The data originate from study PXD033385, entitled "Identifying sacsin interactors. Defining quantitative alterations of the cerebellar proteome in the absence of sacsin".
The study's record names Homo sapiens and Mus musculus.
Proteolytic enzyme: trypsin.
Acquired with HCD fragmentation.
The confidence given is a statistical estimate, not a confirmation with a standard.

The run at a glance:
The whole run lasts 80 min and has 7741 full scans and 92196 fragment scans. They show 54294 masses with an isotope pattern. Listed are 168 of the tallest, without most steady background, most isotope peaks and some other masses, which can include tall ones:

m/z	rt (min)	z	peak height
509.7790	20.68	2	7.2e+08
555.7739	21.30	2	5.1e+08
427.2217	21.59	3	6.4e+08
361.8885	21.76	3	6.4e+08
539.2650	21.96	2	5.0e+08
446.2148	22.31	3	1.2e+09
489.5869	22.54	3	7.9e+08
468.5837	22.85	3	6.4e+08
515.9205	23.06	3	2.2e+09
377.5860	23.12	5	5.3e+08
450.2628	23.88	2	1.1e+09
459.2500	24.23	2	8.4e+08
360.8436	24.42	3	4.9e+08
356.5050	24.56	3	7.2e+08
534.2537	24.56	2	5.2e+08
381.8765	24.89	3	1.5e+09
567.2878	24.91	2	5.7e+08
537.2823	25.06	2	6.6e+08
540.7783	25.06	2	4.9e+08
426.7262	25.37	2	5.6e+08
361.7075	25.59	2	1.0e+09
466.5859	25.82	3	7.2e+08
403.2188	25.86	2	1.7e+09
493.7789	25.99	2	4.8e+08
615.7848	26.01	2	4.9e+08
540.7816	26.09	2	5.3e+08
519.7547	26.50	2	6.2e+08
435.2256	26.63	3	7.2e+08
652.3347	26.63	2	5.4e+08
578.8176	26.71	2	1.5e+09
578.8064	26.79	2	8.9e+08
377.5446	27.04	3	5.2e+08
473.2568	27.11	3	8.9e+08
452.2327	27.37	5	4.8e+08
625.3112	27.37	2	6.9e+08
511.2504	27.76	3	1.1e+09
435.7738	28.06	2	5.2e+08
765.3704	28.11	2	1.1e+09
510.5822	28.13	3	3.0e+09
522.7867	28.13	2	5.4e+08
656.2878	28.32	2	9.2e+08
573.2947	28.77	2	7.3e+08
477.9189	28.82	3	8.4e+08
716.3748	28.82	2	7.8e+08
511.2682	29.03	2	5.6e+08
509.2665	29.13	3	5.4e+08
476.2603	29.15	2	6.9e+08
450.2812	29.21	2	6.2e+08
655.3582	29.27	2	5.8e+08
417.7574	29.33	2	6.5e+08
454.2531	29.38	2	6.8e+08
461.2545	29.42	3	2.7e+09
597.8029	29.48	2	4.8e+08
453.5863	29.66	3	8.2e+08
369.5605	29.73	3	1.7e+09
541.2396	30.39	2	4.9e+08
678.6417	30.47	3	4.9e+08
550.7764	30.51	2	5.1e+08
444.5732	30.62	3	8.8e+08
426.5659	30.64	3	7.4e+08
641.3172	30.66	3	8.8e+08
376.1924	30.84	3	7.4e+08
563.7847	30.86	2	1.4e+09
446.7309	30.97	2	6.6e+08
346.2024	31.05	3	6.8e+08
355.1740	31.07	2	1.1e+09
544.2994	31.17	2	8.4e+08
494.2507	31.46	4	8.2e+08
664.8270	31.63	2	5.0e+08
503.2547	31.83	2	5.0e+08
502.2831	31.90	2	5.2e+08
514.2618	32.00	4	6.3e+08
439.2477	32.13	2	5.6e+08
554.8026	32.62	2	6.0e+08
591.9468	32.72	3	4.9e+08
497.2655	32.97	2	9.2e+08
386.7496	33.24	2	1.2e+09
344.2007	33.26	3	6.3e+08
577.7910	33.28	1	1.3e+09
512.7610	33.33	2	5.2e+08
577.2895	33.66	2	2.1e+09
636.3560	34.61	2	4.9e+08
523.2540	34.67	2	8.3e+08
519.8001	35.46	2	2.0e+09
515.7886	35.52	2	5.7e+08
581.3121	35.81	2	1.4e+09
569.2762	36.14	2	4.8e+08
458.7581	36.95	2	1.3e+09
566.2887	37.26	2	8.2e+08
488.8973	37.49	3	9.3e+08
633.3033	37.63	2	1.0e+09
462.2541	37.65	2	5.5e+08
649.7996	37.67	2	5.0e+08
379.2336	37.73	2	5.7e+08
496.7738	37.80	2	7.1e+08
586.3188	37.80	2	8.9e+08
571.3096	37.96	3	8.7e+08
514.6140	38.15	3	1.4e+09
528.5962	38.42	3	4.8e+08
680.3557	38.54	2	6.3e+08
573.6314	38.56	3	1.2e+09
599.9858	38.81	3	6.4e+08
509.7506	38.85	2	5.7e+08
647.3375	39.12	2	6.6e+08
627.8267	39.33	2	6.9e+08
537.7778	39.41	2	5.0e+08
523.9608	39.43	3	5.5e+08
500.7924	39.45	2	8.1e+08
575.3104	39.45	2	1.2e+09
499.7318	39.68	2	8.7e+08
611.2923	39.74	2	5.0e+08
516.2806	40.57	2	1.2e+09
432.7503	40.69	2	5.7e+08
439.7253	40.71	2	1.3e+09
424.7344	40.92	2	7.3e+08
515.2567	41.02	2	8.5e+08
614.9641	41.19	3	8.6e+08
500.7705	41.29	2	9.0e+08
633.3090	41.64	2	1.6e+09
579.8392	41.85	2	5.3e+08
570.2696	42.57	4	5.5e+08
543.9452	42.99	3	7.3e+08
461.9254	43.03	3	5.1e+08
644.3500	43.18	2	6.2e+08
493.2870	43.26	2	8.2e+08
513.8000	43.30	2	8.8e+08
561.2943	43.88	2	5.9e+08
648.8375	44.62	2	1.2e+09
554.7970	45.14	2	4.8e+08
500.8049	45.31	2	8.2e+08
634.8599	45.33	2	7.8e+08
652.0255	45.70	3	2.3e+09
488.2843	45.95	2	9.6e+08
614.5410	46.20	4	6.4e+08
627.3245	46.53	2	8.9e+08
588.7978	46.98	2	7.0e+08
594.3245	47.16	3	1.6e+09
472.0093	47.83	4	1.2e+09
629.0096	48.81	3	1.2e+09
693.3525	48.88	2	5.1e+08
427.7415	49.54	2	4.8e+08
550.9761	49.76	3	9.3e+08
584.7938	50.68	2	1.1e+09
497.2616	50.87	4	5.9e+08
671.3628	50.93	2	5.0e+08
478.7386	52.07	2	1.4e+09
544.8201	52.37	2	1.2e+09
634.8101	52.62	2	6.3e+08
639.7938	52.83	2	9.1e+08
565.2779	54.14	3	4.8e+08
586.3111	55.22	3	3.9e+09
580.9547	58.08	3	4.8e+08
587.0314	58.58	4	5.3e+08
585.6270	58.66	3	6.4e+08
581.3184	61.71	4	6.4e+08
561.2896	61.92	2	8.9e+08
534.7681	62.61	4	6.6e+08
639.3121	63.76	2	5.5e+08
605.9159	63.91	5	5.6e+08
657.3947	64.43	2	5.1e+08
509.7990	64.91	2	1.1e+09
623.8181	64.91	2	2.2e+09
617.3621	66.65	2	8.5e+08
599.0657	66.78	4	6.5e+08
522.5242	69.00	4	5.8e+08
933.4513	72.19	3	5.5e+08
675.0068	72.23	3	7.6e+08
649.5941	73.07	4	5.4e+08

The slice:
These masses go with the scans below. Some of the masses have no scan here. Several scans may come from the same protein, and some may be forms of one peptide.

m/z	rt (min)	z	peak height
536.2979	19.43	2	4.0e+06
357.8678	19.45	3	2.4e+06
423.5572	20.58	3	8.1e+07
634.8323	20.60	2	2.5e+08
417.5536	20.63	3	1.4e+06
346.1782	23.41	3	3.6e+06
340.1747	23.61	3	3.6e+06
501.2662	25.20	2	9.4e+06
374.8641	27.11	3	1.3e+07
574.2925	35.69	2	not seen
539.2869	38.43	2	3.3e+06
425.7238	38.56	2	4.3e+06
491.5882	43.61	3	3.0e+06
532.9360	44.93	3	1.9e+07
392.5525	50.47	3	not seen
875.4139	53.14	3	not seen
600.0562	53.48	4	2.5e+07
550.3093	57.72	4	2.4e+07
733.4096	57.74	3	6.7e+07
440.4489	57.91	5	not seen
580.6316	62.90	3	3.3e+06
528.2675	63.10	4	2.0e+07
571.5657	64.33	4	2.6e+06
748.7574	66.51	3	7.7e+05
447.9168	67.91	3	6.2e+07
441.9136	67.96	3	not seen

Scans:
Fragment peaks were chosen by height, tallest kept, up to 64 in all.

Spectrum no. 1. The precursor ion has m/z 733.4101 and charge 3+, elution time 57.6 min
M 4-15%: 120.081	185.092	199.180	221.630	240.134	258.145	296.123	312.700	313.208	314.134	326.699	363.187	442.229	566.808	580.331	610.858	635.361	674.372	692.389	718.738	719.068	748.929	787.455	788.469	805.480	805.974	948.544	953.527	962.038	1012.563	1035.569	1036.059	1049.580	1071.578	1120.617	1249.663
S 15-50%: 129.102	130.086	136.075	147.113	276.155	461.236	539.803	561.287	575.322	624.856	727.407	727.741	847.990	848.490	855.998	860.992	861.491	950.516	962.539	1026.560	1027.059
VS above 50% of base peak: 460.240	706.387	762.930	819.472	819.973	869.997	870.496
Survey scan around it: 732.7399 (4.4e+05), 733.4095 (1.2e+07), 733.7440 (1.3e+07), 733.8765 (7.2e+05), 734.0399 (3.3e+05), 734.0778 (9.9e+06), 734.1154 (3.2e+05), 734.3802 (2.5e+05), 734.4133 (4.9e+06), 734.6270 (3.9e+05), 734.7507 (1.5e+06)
Matches:
  RREPLPSLEAVYLITPSEK | 99%
From: Syntaxin-binding protein 1 (Stxbp1, O08599)
Peak labels:
147.113,y1
276.155,y2
363.187,y3
460.240,y4
561.287,y5
674.372,y6
787.455,y7
950.516,y8
1049.580,y9
1120.617,y10
1249.663,y11
313.208,b2
221.630,b3++
326.699,b5++
539.803,b9++
575.322,b10++
624.856,b11++
706.387,b12++
762.930,b13++
819.472,b14++
869.997,b15++
962.038,b17++
1026.560,b18++
129.102,y1-H2O
130.086,y1-NH3
258.145,y2-H2O
442.229,y4-H2O
1012.563,y18-H2O++
635.361,b5-NH3
566.808,b10-NH3++
860.992,b15-H2O++
953.527,b17-NH3++
727.407,p-H2O+++
727.741,p-NH3+++
185.092,int. PS
296.123,int. PSE-H2O
314.134,int. PSE
136.075,imm(Y)
819.973,b14++ 13C
861.491,b15-H2O++ 13C
870.496,b15++ 13C
962.539,b17++ 13C
1027.059,b18++ 13C

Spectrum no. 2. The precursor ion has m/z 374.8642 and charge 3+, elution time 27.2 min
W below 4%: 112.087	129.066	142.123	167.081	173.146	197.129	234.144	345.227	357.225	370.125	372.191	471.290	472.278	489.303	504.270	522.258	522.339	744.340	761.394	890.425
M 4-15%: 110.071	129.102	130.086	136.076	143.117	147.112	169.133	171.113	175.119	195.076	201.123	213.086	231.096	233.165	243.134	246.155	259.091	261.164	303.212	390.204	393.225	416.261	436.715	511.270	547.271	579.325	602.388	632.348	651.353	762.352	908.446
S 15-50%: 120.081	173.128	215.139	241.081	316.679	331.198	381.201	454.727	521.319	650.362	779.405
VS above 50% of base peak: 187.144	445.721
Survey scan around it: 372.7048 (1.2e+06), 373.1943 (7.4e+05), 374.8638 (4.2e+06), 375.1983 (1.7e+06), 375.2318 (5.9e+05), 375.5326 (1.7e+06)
Matches:
  TLEEEFARK | 99%
From: STE20-like serine/threonine-protein kinase (Slk, O54988)
Peak labels:
147.112,y1
303.212,y2
521.319,y4
261.164,y4++
650.362,y5
779.405,y6
390.204,y6++
908.446,y7
454.727,y7++
511.270,y8++
215.139,b2
129.102,y1-H2O
130.086,y1-NH3
357.225,y3-NH3
632.348,y5-H2O
316.679,y5-H2O++
761.394,y6-H2O
381.201,y6-H2O++
445.721,y7-H2O++
197.129,b2-H2O
187.144,a2
231.096,int. EE-CO
241.081,int. EE-H2O
243.134,int. LE
259.091,int. EE
112.087,imm(R-NH3)
120.081,imm(F)

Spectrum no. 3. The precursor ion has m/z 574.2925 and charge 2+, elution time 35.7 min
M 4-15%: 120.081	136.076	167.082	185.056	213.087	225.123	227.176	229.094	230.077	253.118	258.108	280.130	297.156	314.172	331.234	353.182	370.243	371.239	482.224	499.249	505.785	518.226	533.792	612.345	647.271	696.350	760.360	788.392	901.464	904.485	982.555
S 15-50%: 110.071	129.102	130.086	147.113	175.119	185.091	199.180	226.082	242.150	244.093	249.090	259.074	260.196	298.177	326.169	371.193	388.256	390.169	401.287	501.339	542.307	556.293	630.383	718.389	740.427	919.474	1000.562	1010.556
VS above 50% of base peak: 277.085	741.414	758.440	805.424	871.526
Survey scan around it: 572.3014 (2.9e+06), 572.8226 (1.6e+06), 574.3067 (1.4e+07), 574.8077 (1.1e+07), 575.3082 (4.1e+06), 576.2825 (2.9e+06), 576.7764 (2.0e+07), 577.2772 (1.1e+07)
Matches:
  ENVSNCIQLK | 99%
From: Malignant T-cell-amplified sequence 1 (Mcts1, Q9DB27)
Peak labels:
147.113,y1
260.196,y2
388.256,y3
501.339,y4
718.389,y6
805.424,y7
904.485,y8
244.093,b2
129.102,y1-H2O
130.086,y1-NH3
370.243,y3-H2O
788.392,y7-NH3
226.082,b2-H2O

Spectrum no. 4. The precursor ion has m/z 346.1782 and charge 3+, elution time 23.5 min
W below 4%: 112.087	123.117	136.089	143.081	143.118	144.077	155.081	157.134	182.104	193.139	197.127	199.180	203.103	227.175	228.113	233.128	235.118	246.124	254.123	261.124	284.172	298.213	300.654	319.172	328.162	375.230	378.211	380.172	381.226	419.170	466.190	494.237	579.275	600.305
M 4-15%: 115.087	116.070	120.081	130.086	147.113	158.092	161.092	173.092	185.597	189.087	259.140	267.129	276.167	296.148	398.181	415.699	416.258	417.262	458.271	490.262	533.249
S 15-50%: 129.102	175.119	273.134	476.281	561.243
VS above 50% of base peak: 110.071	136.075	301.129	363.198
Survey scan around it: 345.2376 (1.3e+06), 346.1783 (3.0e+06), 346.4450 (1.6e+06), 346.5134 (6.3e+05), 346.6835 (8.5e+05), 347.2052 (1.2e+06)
Matches:
  HYPYISTR | 99%
From: Syntaxin-binding protein 1 (Stxbp1, O08599)
Peak labels:
175.119,y1
276.167,y2
363.198,y3
182.104,y3++
476.281,y4
301.129,b2
398.181,b3
561.243,b4
158.092,y1-NH3
259.140,y2-NH3
458.271,y4-H2O
380.172,b3-H2O
273.134,a2
533.249,a4
161.092,int. ST-CO
189.087,int. ST
233.128,int. YP-CO
261.124,int. YP
110.071,imm(H)
112.087,imm(R-NH3)
136.075,imm(Y)

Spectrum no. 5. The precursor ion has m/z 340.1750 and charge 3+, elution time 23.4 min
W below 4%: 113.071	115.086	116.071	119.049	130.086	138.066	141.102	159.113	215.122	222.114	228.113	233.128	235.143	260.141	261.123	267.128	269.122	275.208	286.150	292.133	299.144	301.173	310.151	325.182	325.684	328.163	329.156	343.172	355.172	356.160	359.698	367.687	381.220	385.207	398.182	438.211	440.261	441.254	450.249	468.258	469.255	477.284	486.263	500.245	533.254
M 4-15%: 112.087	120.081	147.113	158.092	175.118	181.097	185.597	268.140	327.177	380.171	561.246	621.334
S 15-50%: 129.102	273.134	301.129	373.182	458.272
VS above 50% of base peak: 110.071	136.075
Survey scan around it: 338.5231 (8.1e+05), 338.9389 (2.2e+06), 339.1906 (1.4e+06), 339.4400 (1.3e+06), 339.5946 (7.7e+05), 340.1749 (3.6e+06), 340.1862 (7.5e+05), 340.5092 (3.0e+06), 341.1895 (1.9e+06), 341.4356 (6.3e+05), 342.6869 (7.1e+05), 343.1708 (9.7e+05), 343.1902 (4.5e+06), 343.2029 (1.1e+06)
Against scan 4, the neutral mass is about 18.01 Da lighter. The peaks in common include that scan's b2, b3, b4 and y1. Shifted by that mass: scan 4's y4 to 458.272.
Matches:
  HYPYIST[-18.0106]R | 60%
  HYPYIS[-18.0106]TR | 30%
Same sequence; the site is what is uncertain.
From: Syntaxin-binding protein 1 (Stxbp1, O08599)
Peak labels for the first candidate:
175.118,y1
458.272,y4
621.334,y5
359.698,y6++
301.129,b2
398.182,b3
561.246,b4
158.092,y1-NH3
327.177,y3-H2O
328.163,y3-NH3
440.261,y4-H2O
380.171,b3-H2O
273.134,a2
533.254,a4
233.128,int. YP-CO
261.123,int. YP
110.071,imm(H)
112.087,imm(R-NH3)
136.075,imm(Y)

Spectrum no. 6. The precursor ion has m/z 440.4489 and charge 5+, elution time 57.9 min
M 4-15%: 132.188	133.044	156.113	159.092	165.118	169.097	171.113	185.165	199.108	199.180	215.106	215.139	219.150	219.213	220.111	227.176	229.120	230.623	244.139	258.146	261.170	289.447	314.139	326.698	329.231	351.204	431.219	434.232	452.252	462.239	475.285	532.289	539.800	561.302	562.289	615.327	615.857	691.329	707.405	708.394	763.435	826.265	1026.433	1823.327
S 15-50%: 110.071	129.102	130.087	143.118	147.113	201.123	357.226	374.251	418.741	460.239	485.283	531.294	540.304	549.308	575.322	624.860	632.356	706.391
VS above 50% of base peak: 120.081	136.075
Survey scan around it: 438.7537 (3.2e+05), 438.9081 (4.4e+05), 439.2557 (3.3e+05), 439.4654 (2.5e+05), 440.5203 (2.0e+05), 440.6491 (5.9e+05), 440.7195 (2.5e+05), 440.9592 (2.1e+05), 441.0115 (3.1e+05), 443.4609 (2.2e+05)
The same neutral mass as scan 1, at another charge and at about the same time. Shared peaks include that scan's b5++, b9++, b10++, b11++, b12++, y1 and y4.
Matches:
  RREPLPSLEAVYLITPSEK | 99%
From: Syntaxin-binding protein 1 (Stxbp1, O08599)
Peak labels:
147.113,y1
460.239,y4
230.623,y4++
326.698,b5++
418.741,b7++
475.285,b8++
539.800,b9++
575.322,b10++
624.860,b11++
706.391,b12++
129.102,y1-H2O
130.087,y1-NH3
258.146,y2-H2O
531.294,b9-NH3++
615.857,b11-H2O++
136.075,imm(Y)

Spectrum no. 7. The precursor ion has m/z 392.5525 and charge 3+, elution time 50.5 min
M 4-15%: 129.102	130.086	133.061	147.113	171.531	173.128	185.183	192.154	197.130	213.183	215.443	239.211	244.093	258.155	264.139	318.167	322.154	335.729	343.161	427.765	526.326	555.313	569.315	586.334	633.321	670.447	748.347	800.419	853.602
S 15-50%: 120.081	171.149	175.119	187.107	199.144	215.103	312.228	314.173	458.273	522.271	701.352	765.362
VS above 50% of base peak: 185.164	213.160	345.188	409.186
Matches:
  VLVVDQLSM[+15.9949]R | 99%
From: Syntaxin-binding protein 1 (Stxbp1, O08599)
Peak labels:
175.119,y1
322.154,y2
409.186,y3
522.271,y4
765.362,y6
213.160,b2
312.228,b3
526.326,b5
258.155,y2-CH4SO
345.188,y3-CH4SO
458.273,y4-CH4SO
586.334,y5-CH4SO
185.164,a2
171.149,int. VV-CO
187.107,int. VD-CO
199.144,int. VV
215.103,int. VD
244.093,int. DQ
314.173,int. VVD
343.161,int. VDQ

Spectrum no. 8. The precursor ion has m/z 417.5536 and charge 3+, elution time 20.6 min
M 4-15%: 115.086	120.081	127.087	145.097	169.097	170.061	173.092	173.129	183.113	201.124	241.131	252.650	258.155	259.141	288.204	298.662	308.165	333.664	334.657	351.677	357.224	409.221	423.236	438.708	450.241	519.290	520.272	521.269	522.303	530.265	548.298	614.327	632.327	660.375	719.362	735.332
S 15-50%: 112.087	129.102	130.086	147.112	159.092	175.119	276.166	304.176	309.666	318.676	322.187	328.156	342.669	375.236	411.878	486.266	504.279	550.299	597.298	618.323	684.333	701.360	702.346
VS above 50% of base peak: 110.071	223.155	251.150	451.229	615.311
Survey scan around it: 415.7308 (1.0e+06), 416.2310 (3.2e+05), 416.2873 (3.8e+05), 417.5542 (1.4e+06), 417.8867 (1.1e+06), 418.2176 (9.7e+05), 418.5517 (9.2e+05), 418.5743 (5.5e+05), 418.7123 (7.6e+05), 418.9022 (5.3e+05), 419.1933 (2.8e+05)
Matches: no reliable match

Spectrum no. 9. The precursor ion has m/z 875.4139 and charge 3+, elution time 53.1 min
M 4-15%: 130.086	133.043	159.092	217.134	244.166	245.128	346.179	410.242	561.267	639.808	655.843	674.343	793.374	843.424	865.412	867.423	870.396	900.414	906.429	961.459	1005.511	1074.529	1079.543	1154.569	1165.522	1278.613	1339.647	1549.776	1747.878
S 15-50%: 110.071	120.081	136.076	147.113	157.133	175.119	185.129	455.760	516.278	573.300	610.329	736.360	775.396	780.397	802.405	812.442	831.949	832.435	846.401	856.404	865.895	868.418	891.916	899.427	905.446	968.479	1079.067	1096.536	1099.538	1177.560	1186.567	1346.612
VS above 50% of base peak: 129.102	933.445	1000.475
Matches:
  TTRSDIQMPFTC[+57.0215]SVTYYGPSGQK | 90%
From: CD166 antigen (Alcam, Q61490)
Peak labels:
147.113,y1
516.278,y5
573.300,y6
736.360,y7
899.427,y8
1000.475,y9
1099.538,y10
1186.567,y11
1346.612,y12
846.401,y15++
561.267,b5
674.343,b6
802.405,b7
933.445,b8
1177.560,b10
1278.613,b11
639.808,b11++
129.102,y1-H2O
130.086,y1-NH3
905.446,a8
217.134,int. PF-CO
245.128,int. PF
120.081,imm(F)
133.043,imm(C(cam))
136.076,imm(Y)

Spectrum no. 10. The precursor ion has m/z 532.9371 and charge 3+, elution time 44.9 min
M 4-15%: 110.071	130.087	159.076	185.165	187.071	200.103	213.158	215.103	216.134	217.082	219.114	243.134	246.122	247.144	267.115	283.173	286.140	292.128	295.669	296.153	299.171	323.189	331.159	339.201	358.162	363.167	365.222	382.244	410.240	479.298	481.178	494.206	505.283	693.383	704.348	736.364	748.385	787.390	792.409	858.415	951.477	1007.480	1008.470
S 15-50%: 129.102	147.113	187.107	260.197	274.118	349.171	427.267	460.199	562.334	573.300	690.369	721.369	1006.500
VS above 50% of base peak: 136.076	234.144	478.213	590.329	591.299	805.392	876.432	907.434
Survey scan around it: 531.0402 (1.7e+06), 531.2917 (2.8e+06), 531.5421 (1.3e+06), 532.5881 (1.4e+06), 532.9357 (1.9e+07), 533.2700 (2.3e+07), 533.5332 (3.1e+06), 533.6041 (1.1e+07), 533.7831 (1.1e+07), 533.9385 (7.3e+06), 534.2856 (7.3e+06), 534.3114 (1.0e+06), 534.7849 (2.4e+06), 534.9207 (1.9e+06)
Matches:
  KVAQYMADVLEDSK | 99%
From: V-type proton ATPase subunit C 1 (Atp6v1c1, Q9Z1G3)
Peak labels:
147.113,y1
234.144,y2
349.171,y3
478.213,y4
591.299,y5
296.153,y5++
690.369,y6
805.392,y7
876.432,y8
1007.480,y9
427.267,b4
590.329,b5
295.669,b5++
721.369,b6
792.409,b7
907.434,b8
1006.500,b9
129.102,y1-H2O
130.087,y1-NH3
216.134,y2-H2O
331.159,y3-H2O
460.199,y4-H2O
787.390,y7-H2O
858.415,y8-H2O
410.240,b4-NH3
573.300,b5-NH3
704.348,b6-NH3
562.334,a5
159.076,int. AD-CO
185.165,int. VL-CO
187.071,int. AD
187.107,int. DV-CO
200.103,int. AQ
213.158,int. VL
215.103,int. DV
243.134,int. LE
286.140,int. ADV
292.128,int. QY
299.171,int. VAQ
358.162,int. LED
363.167,int. AQY
481.178,int. YMAD
494.206,int. AQYM
136.076,imm(Y)

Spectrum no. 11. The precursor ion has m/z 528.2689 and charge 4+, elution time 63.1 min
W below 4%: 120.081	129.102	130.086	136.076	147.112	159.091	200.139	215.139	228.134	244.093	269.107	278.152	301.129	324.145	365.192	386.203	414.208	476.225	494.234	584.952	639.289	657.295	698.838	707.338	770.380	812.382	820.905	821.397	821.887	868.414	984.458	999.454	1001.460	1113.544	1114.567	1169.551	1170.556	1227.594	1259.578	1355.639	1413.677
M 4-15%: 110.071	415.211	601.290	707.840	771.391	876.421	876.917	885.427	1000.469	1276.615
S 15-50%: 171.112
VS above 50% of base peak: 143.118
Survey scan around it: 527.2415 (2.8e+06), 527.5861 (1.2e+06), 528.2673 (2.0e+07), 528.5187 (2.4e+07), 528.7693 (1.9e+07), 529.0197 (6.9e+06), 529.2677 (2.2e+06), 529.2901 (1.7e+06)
Matches:
  GIGIENIHYLNDGLWHMK | 99%
From: Malignant T-cell-amplified sequence 1 (Mcts1, Q9DB27) (or a close relative)
Peak labels:
147.112,y1
278.152,y2
415.211,y3
601.290,y4
771.391,y6
386.203,y6++
1000.469,y8
1113.544,y9
1276.615,y10
1413.677,y11
707.338,y11++
820.905,y13++
885.427,y14++
171.112,b2
228.134,b3
698.838,b13++
129.102,y1-H2O
130.086,y1-NH3
868.414,y7-H2O
1259.578,y10-NH3
812.382,y13-NH3++
876.421,y14-H2O++
876.917,y14-NH3++
143.118,a2
200.139,a3
244.093,int. EN
269.107,int. HM
301.129,int. HY
324.145,int. WH
365.192,int. NIH
494.234,int. ENIH
110.071,imm(H)
136.076,imm(Y)
159.091,imm(W)
707.840,y11++ 13C

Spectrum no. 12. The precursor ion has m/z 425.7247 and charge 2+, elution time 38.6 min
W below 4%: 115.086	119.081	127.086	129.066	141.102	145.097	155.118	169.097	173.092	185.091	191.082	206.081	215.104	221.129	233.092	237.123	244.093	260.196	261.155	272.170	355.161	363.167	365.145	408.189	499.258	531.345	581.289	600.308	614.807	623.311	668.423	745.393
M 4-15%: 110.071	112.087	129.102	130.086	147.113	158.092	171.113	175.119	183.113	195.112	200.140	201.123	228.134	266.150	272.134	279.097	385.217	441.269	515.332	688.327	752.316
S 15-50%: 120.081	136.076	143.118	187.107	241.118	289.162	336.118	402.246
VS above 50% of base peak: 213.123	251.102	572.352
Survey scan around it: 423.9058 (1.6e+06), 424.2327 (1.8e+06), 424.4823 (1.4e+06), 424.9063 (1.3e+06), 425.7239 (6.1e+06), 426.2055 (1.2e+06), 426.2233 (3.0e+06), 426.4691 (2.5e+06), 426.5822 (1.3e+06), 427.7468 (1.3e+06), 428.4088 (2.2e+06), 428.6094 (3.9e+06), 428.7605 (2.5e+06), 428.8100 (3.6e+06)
Matches:
  DYGLLGGR | 99%
From: Hyaluronan and proteoglycan link protein 2 (Hapln2, Q9ESM3)
Peak labels:
175.119,y1
289.162,y3
402.246,y4
515.332,y5
572.352,y6
279.097,b2
336.118,b3
158.092,y1-NH3
272.134,y3-NH3
385.217,y4-NH3
251.102,a2
143.118,int. GL-CO
171.113,int. GL
228.134,int. LGG
112.087,imm(R-NH3)
136.076,imm(Y)

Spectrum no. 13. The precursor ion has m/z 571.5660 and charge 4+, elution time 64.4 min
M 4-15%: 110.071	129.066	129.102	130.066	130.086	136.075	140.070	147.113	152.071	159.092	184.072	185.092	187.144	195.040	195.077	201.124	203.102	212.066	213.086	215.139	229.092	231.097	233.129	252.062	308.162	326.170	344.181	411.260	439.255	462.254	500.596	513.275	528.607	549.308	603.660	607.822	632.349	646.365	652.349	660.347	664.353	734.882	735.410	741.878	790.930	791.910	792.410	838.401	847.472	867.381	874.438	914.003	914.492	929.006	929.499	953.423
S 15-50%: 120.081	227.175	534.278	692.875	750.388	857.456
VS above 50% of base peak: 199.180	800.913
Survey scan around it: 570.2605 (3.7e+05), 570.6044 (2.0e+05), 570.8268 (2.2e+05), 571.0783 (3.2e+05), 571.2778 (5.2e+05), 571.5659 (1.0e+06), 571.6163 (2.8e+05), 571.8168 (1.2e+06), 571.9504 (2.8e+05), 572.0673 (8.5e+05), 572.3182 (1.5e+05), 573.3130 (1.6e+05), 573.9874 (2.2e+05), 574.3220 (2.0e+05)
Matches:
  ETLILITN[+0.9840]GLHARDYGLLGGR | 99%
From: Hyaluronan and proteoglycan link protein 2 (Hapln2, Q9ESM3)
Peak labels:
735.410,y7
607.822,y11++
692.875,y13++
462.254,y13+++
750.388,y14++
500.596,y14+++
800.913,y15++
534.278,y15+++
857.456,y16++
914.003,y17++
231.097,b2
344.181,b3
741.878,y14-NH3++
791.910,y15-H2O++
213.086,b2-H2O
326.170,b3-H2O
439.255,b4-H2O
203.102,a2
187.144,int. TL-CO
199.180,int. LI-CO
215.139,int. TL
227.175,int. LI
110.071,imm(H)
136.075,imm(Y)

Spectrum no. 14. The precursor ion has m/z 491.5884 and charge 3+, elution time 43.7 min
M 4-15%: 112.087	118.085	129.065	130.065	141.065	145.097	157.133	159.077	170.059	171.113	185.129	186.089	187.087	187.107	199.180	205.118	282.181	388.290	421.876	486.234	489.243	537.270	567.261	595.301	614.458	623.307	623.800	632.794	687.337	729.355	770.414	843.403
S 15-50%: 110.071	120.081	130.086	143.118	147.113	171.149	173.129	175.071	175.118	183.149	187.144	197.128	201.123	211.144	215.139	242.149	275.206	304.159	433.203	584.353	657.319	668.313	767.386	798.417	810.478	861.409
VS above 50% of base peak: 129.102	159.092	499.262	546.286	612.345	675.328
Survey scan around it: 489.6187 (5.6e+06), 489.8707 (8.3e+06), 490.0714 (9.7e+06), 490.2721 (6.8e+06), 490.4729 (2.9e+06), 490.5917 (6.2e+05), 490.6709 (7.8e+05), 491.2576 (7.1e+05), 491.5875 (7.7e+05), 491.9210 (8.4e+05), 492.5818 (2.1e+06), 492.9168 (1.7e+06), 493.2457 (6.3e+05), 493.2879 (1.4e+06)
Matches:
  AREAAIWELEER | 99%
From: STE20-like serine/threonine-protein kinase (Slk, O54988)
Peak labels:
175.118,y1
304.159,y2
433.203,y3
546.286,y4
675.328,y5
861.409,y6
623.307,y10++
499.262,b5
612.345,b6
798.417,b7
657.319,y5-H2O
843.403,y6-H2O
584.353,a6
112.087,imm(R-NH3)
159.092,imm(W)

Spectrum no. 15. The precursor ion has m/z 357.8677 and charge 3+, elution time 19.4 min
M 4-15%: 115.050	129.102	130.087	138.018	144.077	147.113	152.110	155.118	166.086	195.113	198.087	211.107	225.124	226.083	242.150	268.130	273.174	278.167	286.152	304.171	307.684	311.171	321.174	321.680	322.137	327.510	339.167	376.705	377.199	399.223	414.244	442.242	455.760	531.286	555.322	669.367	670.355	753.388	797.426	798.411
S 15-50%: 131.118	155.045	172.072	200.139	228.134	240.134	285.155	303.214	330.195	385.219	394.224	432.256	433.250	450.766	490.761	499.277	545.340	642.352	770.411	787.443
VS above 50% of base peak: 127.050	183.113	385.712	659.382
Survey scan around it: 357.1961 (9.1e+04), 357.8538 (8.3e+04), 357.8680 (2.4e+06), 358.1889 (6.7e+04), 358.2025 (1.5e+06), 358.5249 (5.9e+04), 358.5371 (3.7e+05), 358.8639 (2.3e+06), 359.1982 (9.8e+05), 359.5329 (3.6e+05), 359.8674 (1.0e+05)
Matches:
  GNLQNLERK | 99%
From: V-type proton ATPase subunit C 1 (Atp6v1c1, Q9Z1G3)
Peak labels:
147.113,y1
303.214,y2
152.110,y2++
432.256,y3
545.340,y4
273.174,y4++
659.382,y5
330.195,y5++
787.443,y6
394.224,y6++
450.766,y7++
172.072,b2
285.155,b3
129.102,y1-H2O
130.087,y1-NH3
414.244,y3-H2O
642.352,y5-NH3
321.680,y5-NH3++
770.411,y6-NH3
385.219,y6-H2O++
385.712,y6-NH3++
499.277,y8-NH3++
155.045,b2-NH3
268.130,b3-NH3
144.077,a2
200.139,int. NL-CO
228.134,int. NL
242.150,int. LQ
286.152,int. ER

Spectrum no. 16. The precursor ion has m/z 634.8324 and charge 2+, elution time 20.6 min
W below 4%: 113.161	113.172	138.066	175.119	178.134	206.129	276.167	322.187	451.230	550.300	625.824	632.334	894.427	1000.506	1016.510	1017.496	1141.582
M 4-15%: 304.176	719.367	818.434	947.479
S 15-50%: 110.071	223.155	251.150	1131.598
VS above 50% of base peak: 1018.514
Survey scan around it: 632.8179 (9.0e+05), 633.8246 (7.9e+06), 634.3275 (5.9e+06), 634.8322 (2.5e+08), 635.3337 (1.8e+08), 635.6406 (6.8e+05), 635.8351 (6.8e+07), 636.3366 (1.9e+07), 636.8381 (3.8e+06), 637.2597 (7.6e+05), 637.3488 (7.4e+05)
Matches:
  HIAEVSQEVTR | 99%
From: Syntaxin-binding protein 1 (Stxbp1, O08599)
Peak labels:
175.119,y1
276.167,y2
632.334,y5
719.367,y6
818.434,y7
947.479,y8
1018.514,y9
1131.598,y10
251.150,b2
322.187,b3
451.230,b4
550.300,b5
894.427,b8
1000.506,y9-H2O
304.176,b3-H2O
223.155,a2
625.824,p-H2O++
110.071,imm(H)

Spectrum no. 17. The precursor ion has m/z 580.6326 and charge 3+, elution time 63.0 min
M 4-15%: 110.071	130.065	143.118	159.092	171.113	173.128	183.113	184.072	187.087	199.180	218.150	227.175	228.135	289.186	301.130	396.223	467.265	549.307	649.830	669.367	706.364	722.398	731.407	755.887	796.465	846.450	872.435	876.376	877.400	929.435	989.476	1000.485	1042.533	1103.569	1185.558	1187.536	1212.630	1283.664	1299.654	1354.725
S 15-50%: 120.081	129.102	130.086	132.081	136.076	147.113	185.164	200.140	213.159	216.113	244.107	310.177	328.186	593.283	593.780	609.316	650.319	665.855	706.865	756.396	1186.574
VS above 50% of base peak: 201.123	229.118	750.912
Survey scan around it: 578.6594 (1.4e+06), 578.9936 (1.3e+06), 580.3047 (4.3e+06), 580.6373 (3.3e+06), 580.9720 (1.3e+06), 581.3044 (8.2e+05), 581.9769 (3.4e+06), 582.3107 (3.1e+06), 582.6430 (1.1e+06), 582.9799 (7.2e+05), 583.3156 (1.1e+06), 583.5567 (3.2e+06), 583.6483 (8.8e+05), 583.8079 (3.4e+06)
Matches:
  DLVLLGEQ[+0.9840]FREEYK | 75%
  something else | 25%
From: Guanylate cyclase soluble subunit beta-1 (Gucy1b1, O54865), if the peptide is right
Peak labels:
147.113,y1
310.177,y2
1000.485,y7
593.780,y9++
1299.654,y10
650.319,y10++
706.865,y11++
756.396,y12++
229.118,b2
328.186,b3
129.102,y1-H2O
130.086,y1-NH3
706.364,y5-H2O
722.398,b7-H2O
1283.664,b11-H2O
201.123,a2
143.118,int. LG-CO
171.113,int. LG
185.164,int. LV-CO
199.180,int. LL-CO
213.159,int. LV
227.175,int. LL
120.081,imm(F)
136.076,imm(Y)

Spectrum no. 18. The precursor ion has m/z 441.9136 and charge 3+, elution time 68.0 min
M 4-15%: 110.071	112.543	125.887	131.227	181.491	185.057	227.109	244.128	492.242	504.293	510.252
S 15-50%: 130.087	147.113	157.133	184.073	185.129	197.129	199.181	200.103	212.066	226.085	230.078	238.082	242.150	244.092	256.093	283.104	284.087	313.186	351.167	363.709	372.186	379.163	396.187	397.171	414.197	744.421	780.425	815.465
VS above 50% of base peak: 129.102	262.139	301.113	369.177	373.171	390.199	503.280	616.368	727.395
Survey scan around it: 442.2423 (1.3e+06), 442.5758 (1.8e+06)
Matches: no confident match

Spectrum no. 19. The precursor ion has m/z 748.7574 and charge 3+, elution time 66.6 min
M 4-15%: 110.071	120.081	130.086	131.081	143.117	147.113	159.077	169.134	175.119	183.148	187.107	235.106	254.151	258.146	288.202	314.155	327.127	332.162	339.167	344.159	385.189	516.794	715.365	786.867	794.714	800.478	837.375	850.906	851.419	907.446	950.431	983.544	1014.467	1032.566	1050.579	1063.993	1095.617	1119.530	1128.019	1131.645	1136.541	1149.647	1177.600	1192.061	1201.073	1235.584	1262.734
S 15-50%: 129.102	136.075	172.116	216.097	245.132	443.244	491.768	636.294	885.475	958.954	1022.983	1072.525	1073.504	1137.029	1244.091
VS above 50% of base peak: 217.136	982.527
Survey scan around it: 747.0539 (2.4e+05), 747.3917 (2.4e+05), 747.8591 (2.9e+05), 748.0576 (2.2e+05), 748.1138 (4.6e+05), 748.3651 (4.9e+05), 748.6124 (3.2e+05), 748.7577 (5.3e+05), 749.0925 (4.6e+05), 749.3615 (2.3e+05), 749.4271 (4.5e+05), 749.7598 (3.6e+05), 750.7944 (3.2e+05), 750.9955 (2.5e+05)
Matches:
  KKTDTLLYSVLPPSVANELR | 90%
From: Guanylate cyclase soluble subunit beta-1 (Gucy1b1, O54865)
Peak labels:
175.119,y1
288.202,y2
885.475,y8
443.244,y8++
982.527,y9
491.768,y9++
1095.617,y10
129.102,b2++
800.478,b7
1050.579,b9
1149.647,b10
1262.734,b11
1032.566,b9-H2O
516.794,b9-H2O++
1131.645,b10-H2O
258.146,int. SVA
136.075,imm(Y)

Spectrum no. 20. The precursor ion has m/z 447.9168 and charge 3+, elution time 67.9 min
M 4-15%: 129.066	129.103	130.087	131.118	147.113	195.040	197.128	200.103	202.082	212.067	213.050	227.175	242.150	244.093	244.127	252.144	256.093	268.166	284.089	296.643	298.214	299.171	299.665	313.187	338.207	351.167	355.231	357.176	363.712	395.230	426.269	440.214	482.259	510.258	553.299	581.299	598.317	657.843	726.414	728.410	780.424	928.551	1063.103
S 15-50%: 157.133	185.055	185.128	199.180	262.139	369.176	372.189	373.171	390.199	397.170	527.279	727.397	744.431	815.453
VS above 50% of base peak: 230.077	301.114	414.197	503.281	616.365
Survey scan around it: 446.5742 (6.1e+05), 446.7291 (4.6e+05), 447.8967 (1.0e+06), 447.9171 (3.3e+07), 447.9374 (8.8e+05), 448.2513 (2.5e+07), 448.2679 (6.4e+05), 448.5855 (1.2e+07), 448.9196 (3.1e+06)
Matches:
  DNALLAQLIQDK | 99%
From: Syntaxin-binding protein 1 (Stxbp1, O08599)
Peak labels:
147.113,y1
262.139,y2
390.199,y3
503.281,y4
252.144,y4++
616.365,y5
744.431,y6
815.453,y7
928.551,y8
230.077,b2
301.114,b3
414.197,b4
527.279,b5
598.317,b6
129.103,y1-H2O
130.087,y1-NH3
244.127,y2-H2O
372.189,y3-H2O
373.171,y3-NH3
726.414,y6-H2O
727.397,y6-NH3
363.712,y6-H2O++
212.067,b2-H2O
213.050,b2-NH3
284.089,b3-NH3
397.170,b4-NH3
510.258,b5-NH3
581.299,b6-NH3
202.082,a2
157.133,int. AL-CO
185.128,int. AL
199.180,int. LL-CO
200.103,int. AQ
227.175,int. LL
242.150,int. QL
244.093,int. QD
298.214,int. ALL
299.171,int. NAL
313.187,int. LAQ
355.231,int. QLI
357.176,int. IQD
426.269,int. LLAQ

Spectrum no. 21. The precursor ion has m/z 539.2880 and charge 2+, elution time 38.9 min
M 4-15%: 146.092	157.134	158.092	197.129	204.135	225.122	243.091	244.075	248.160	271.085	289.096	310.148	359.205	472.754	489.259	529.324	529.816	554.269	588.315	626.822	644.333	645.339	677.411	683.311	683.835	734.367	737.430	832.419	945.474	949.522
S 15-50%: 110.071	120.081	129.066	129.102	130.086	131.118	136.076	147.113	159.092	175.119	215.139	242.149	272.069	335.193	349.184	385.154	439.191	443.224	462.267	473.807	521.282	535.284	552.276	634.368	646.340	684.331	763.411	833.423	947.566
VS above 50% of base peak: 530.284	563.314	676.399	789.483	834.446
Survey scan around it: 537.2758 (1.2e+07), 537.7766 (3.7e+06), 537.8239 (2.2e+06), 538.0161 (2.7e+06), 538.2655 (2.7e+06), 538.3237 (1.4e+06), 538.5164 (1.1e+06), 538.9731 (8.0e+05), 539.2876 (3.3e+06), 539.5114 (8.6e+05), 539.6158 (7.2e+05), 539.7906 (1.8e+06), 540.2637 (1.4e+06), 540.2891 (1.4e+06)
Matches:
  QC[+57.0215]LLTLSSR | 99%
From: Inactive phospholipase C-like protein 1 (Plcl1, Q3USB7)
Peak labels:
175.119,y1
349.184,y3
462.267,y4
563.314,y5
676.399,y6
789.483,y7
949.522,y8
289.096,b2
158.092,y1-NH3
271.085,b2-H2O
272.069,b2-NH3
385.154,b3-NH3
530.284,p-H2O++
Likely interfering peptide: LQAEIFQAR (2+, m/z 538.30): b2 242.149, y4 521.282, y5 634.368, y6 763.411, y7 834.446

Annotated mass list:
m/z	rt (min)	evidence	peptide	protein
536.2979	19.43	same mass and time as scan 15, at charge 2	GNLQNLERK	Atp6v1c1
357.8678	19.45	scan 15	GNLQNLERK	Atp6v1c1
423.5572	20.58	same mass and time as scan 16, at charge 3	HIAEVSQEVTR	Stxbp1
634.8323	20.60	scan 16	HIAEVSQEVTR	Stxbp1
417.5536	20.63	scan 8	unlabelled	-
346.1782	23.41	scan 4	HYPYISTR	Stxbp1
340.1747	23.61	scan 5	HYPYIST[-18.0106]R (site uncertain)	Stxbp1
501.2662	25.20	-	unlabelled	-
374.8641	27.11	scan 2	TLEEEFARK	Slk
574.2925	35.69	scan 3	ENVSNCIQLK	Mcts1
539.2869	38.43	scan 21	QC[+57.0215]LLTLSSR	Plcl1
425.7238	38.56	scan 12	DYGLLGGR	Hapln2
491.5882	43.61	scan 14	AREAAIWELEER	Slk
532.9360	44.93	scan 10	KVAQYMADVLEDSK	Atp6v1c1
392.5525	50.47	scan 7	VLVVDQLSM[+15.9949]R	Stxbp1
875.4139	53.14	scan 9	TTRSDIQMPFTC[+57.0215]SVTYYGPSGQK	Alcam
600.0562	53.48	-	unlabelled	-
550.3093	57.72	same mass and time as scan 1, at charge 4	RREPLPSLEAVYLITPSEK	Stxbp1
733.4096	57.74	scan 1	RREPLPSLEAVYLITPSEK	Stxbp1
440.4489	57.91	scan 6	RREPLPSLEAVYLITPSEK	Stxbp1
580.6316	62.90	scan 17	DLVLLGEQ[+0.9840]FREEYK (uncertain)	Gucy1b1, if the peptide is right
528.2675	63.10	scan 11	GIGIENIHYLNDGLWHMK	Mcts1 (or a close relative)
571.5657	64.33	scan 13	ETLILITN[+0.9840]GLHARDYGLLGGR	Hapln2
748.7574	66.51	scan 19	KKTDTLLYSVLPPSVANELR	Gucy1b1
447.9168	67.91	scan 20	DNALLAQLIQDK	Stxbp1
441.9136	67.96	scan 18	unlabelled	-

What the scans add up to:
- Scans 1, 4, 5, 6, 7, 16 and 20: 5 peptides of Syntaxin-binding protein 1 (Stxbp1, O08599). These scans cover residues 30-39, 64-82, 197-208, 295-305 and 498-505 of its 594 residues.
- Scans 2 and 14: 2 peptides of STE20-like serine/threonine-protein kinase (Slk, O54988). These scans cover residues 1001-1012 and 1186-1194 of its 1233 residues.
- Scans 3 and 11: 2 peptides of Malignant T-cell-amplified sequence 1 (Mcts1, Q9DB27). These scans cover residues 9-18 and 161-178 of its 181 residues. 1 of the peptides could also come from a close relative.
- Scans 10 and 15: 2 peptides of V-type proton ATPase subunit C 1 (Atp6v1c1, Q9Z1G3). These scans cover residues 71-84 and 148-156 of its 382 residues.
- Scans 12 and 13: 2 peptides of Hyaluronan and proteoglycan link protein 2 (Hapln2, Q9ESM3). These scans cover residues 81-101 of its 341 residues.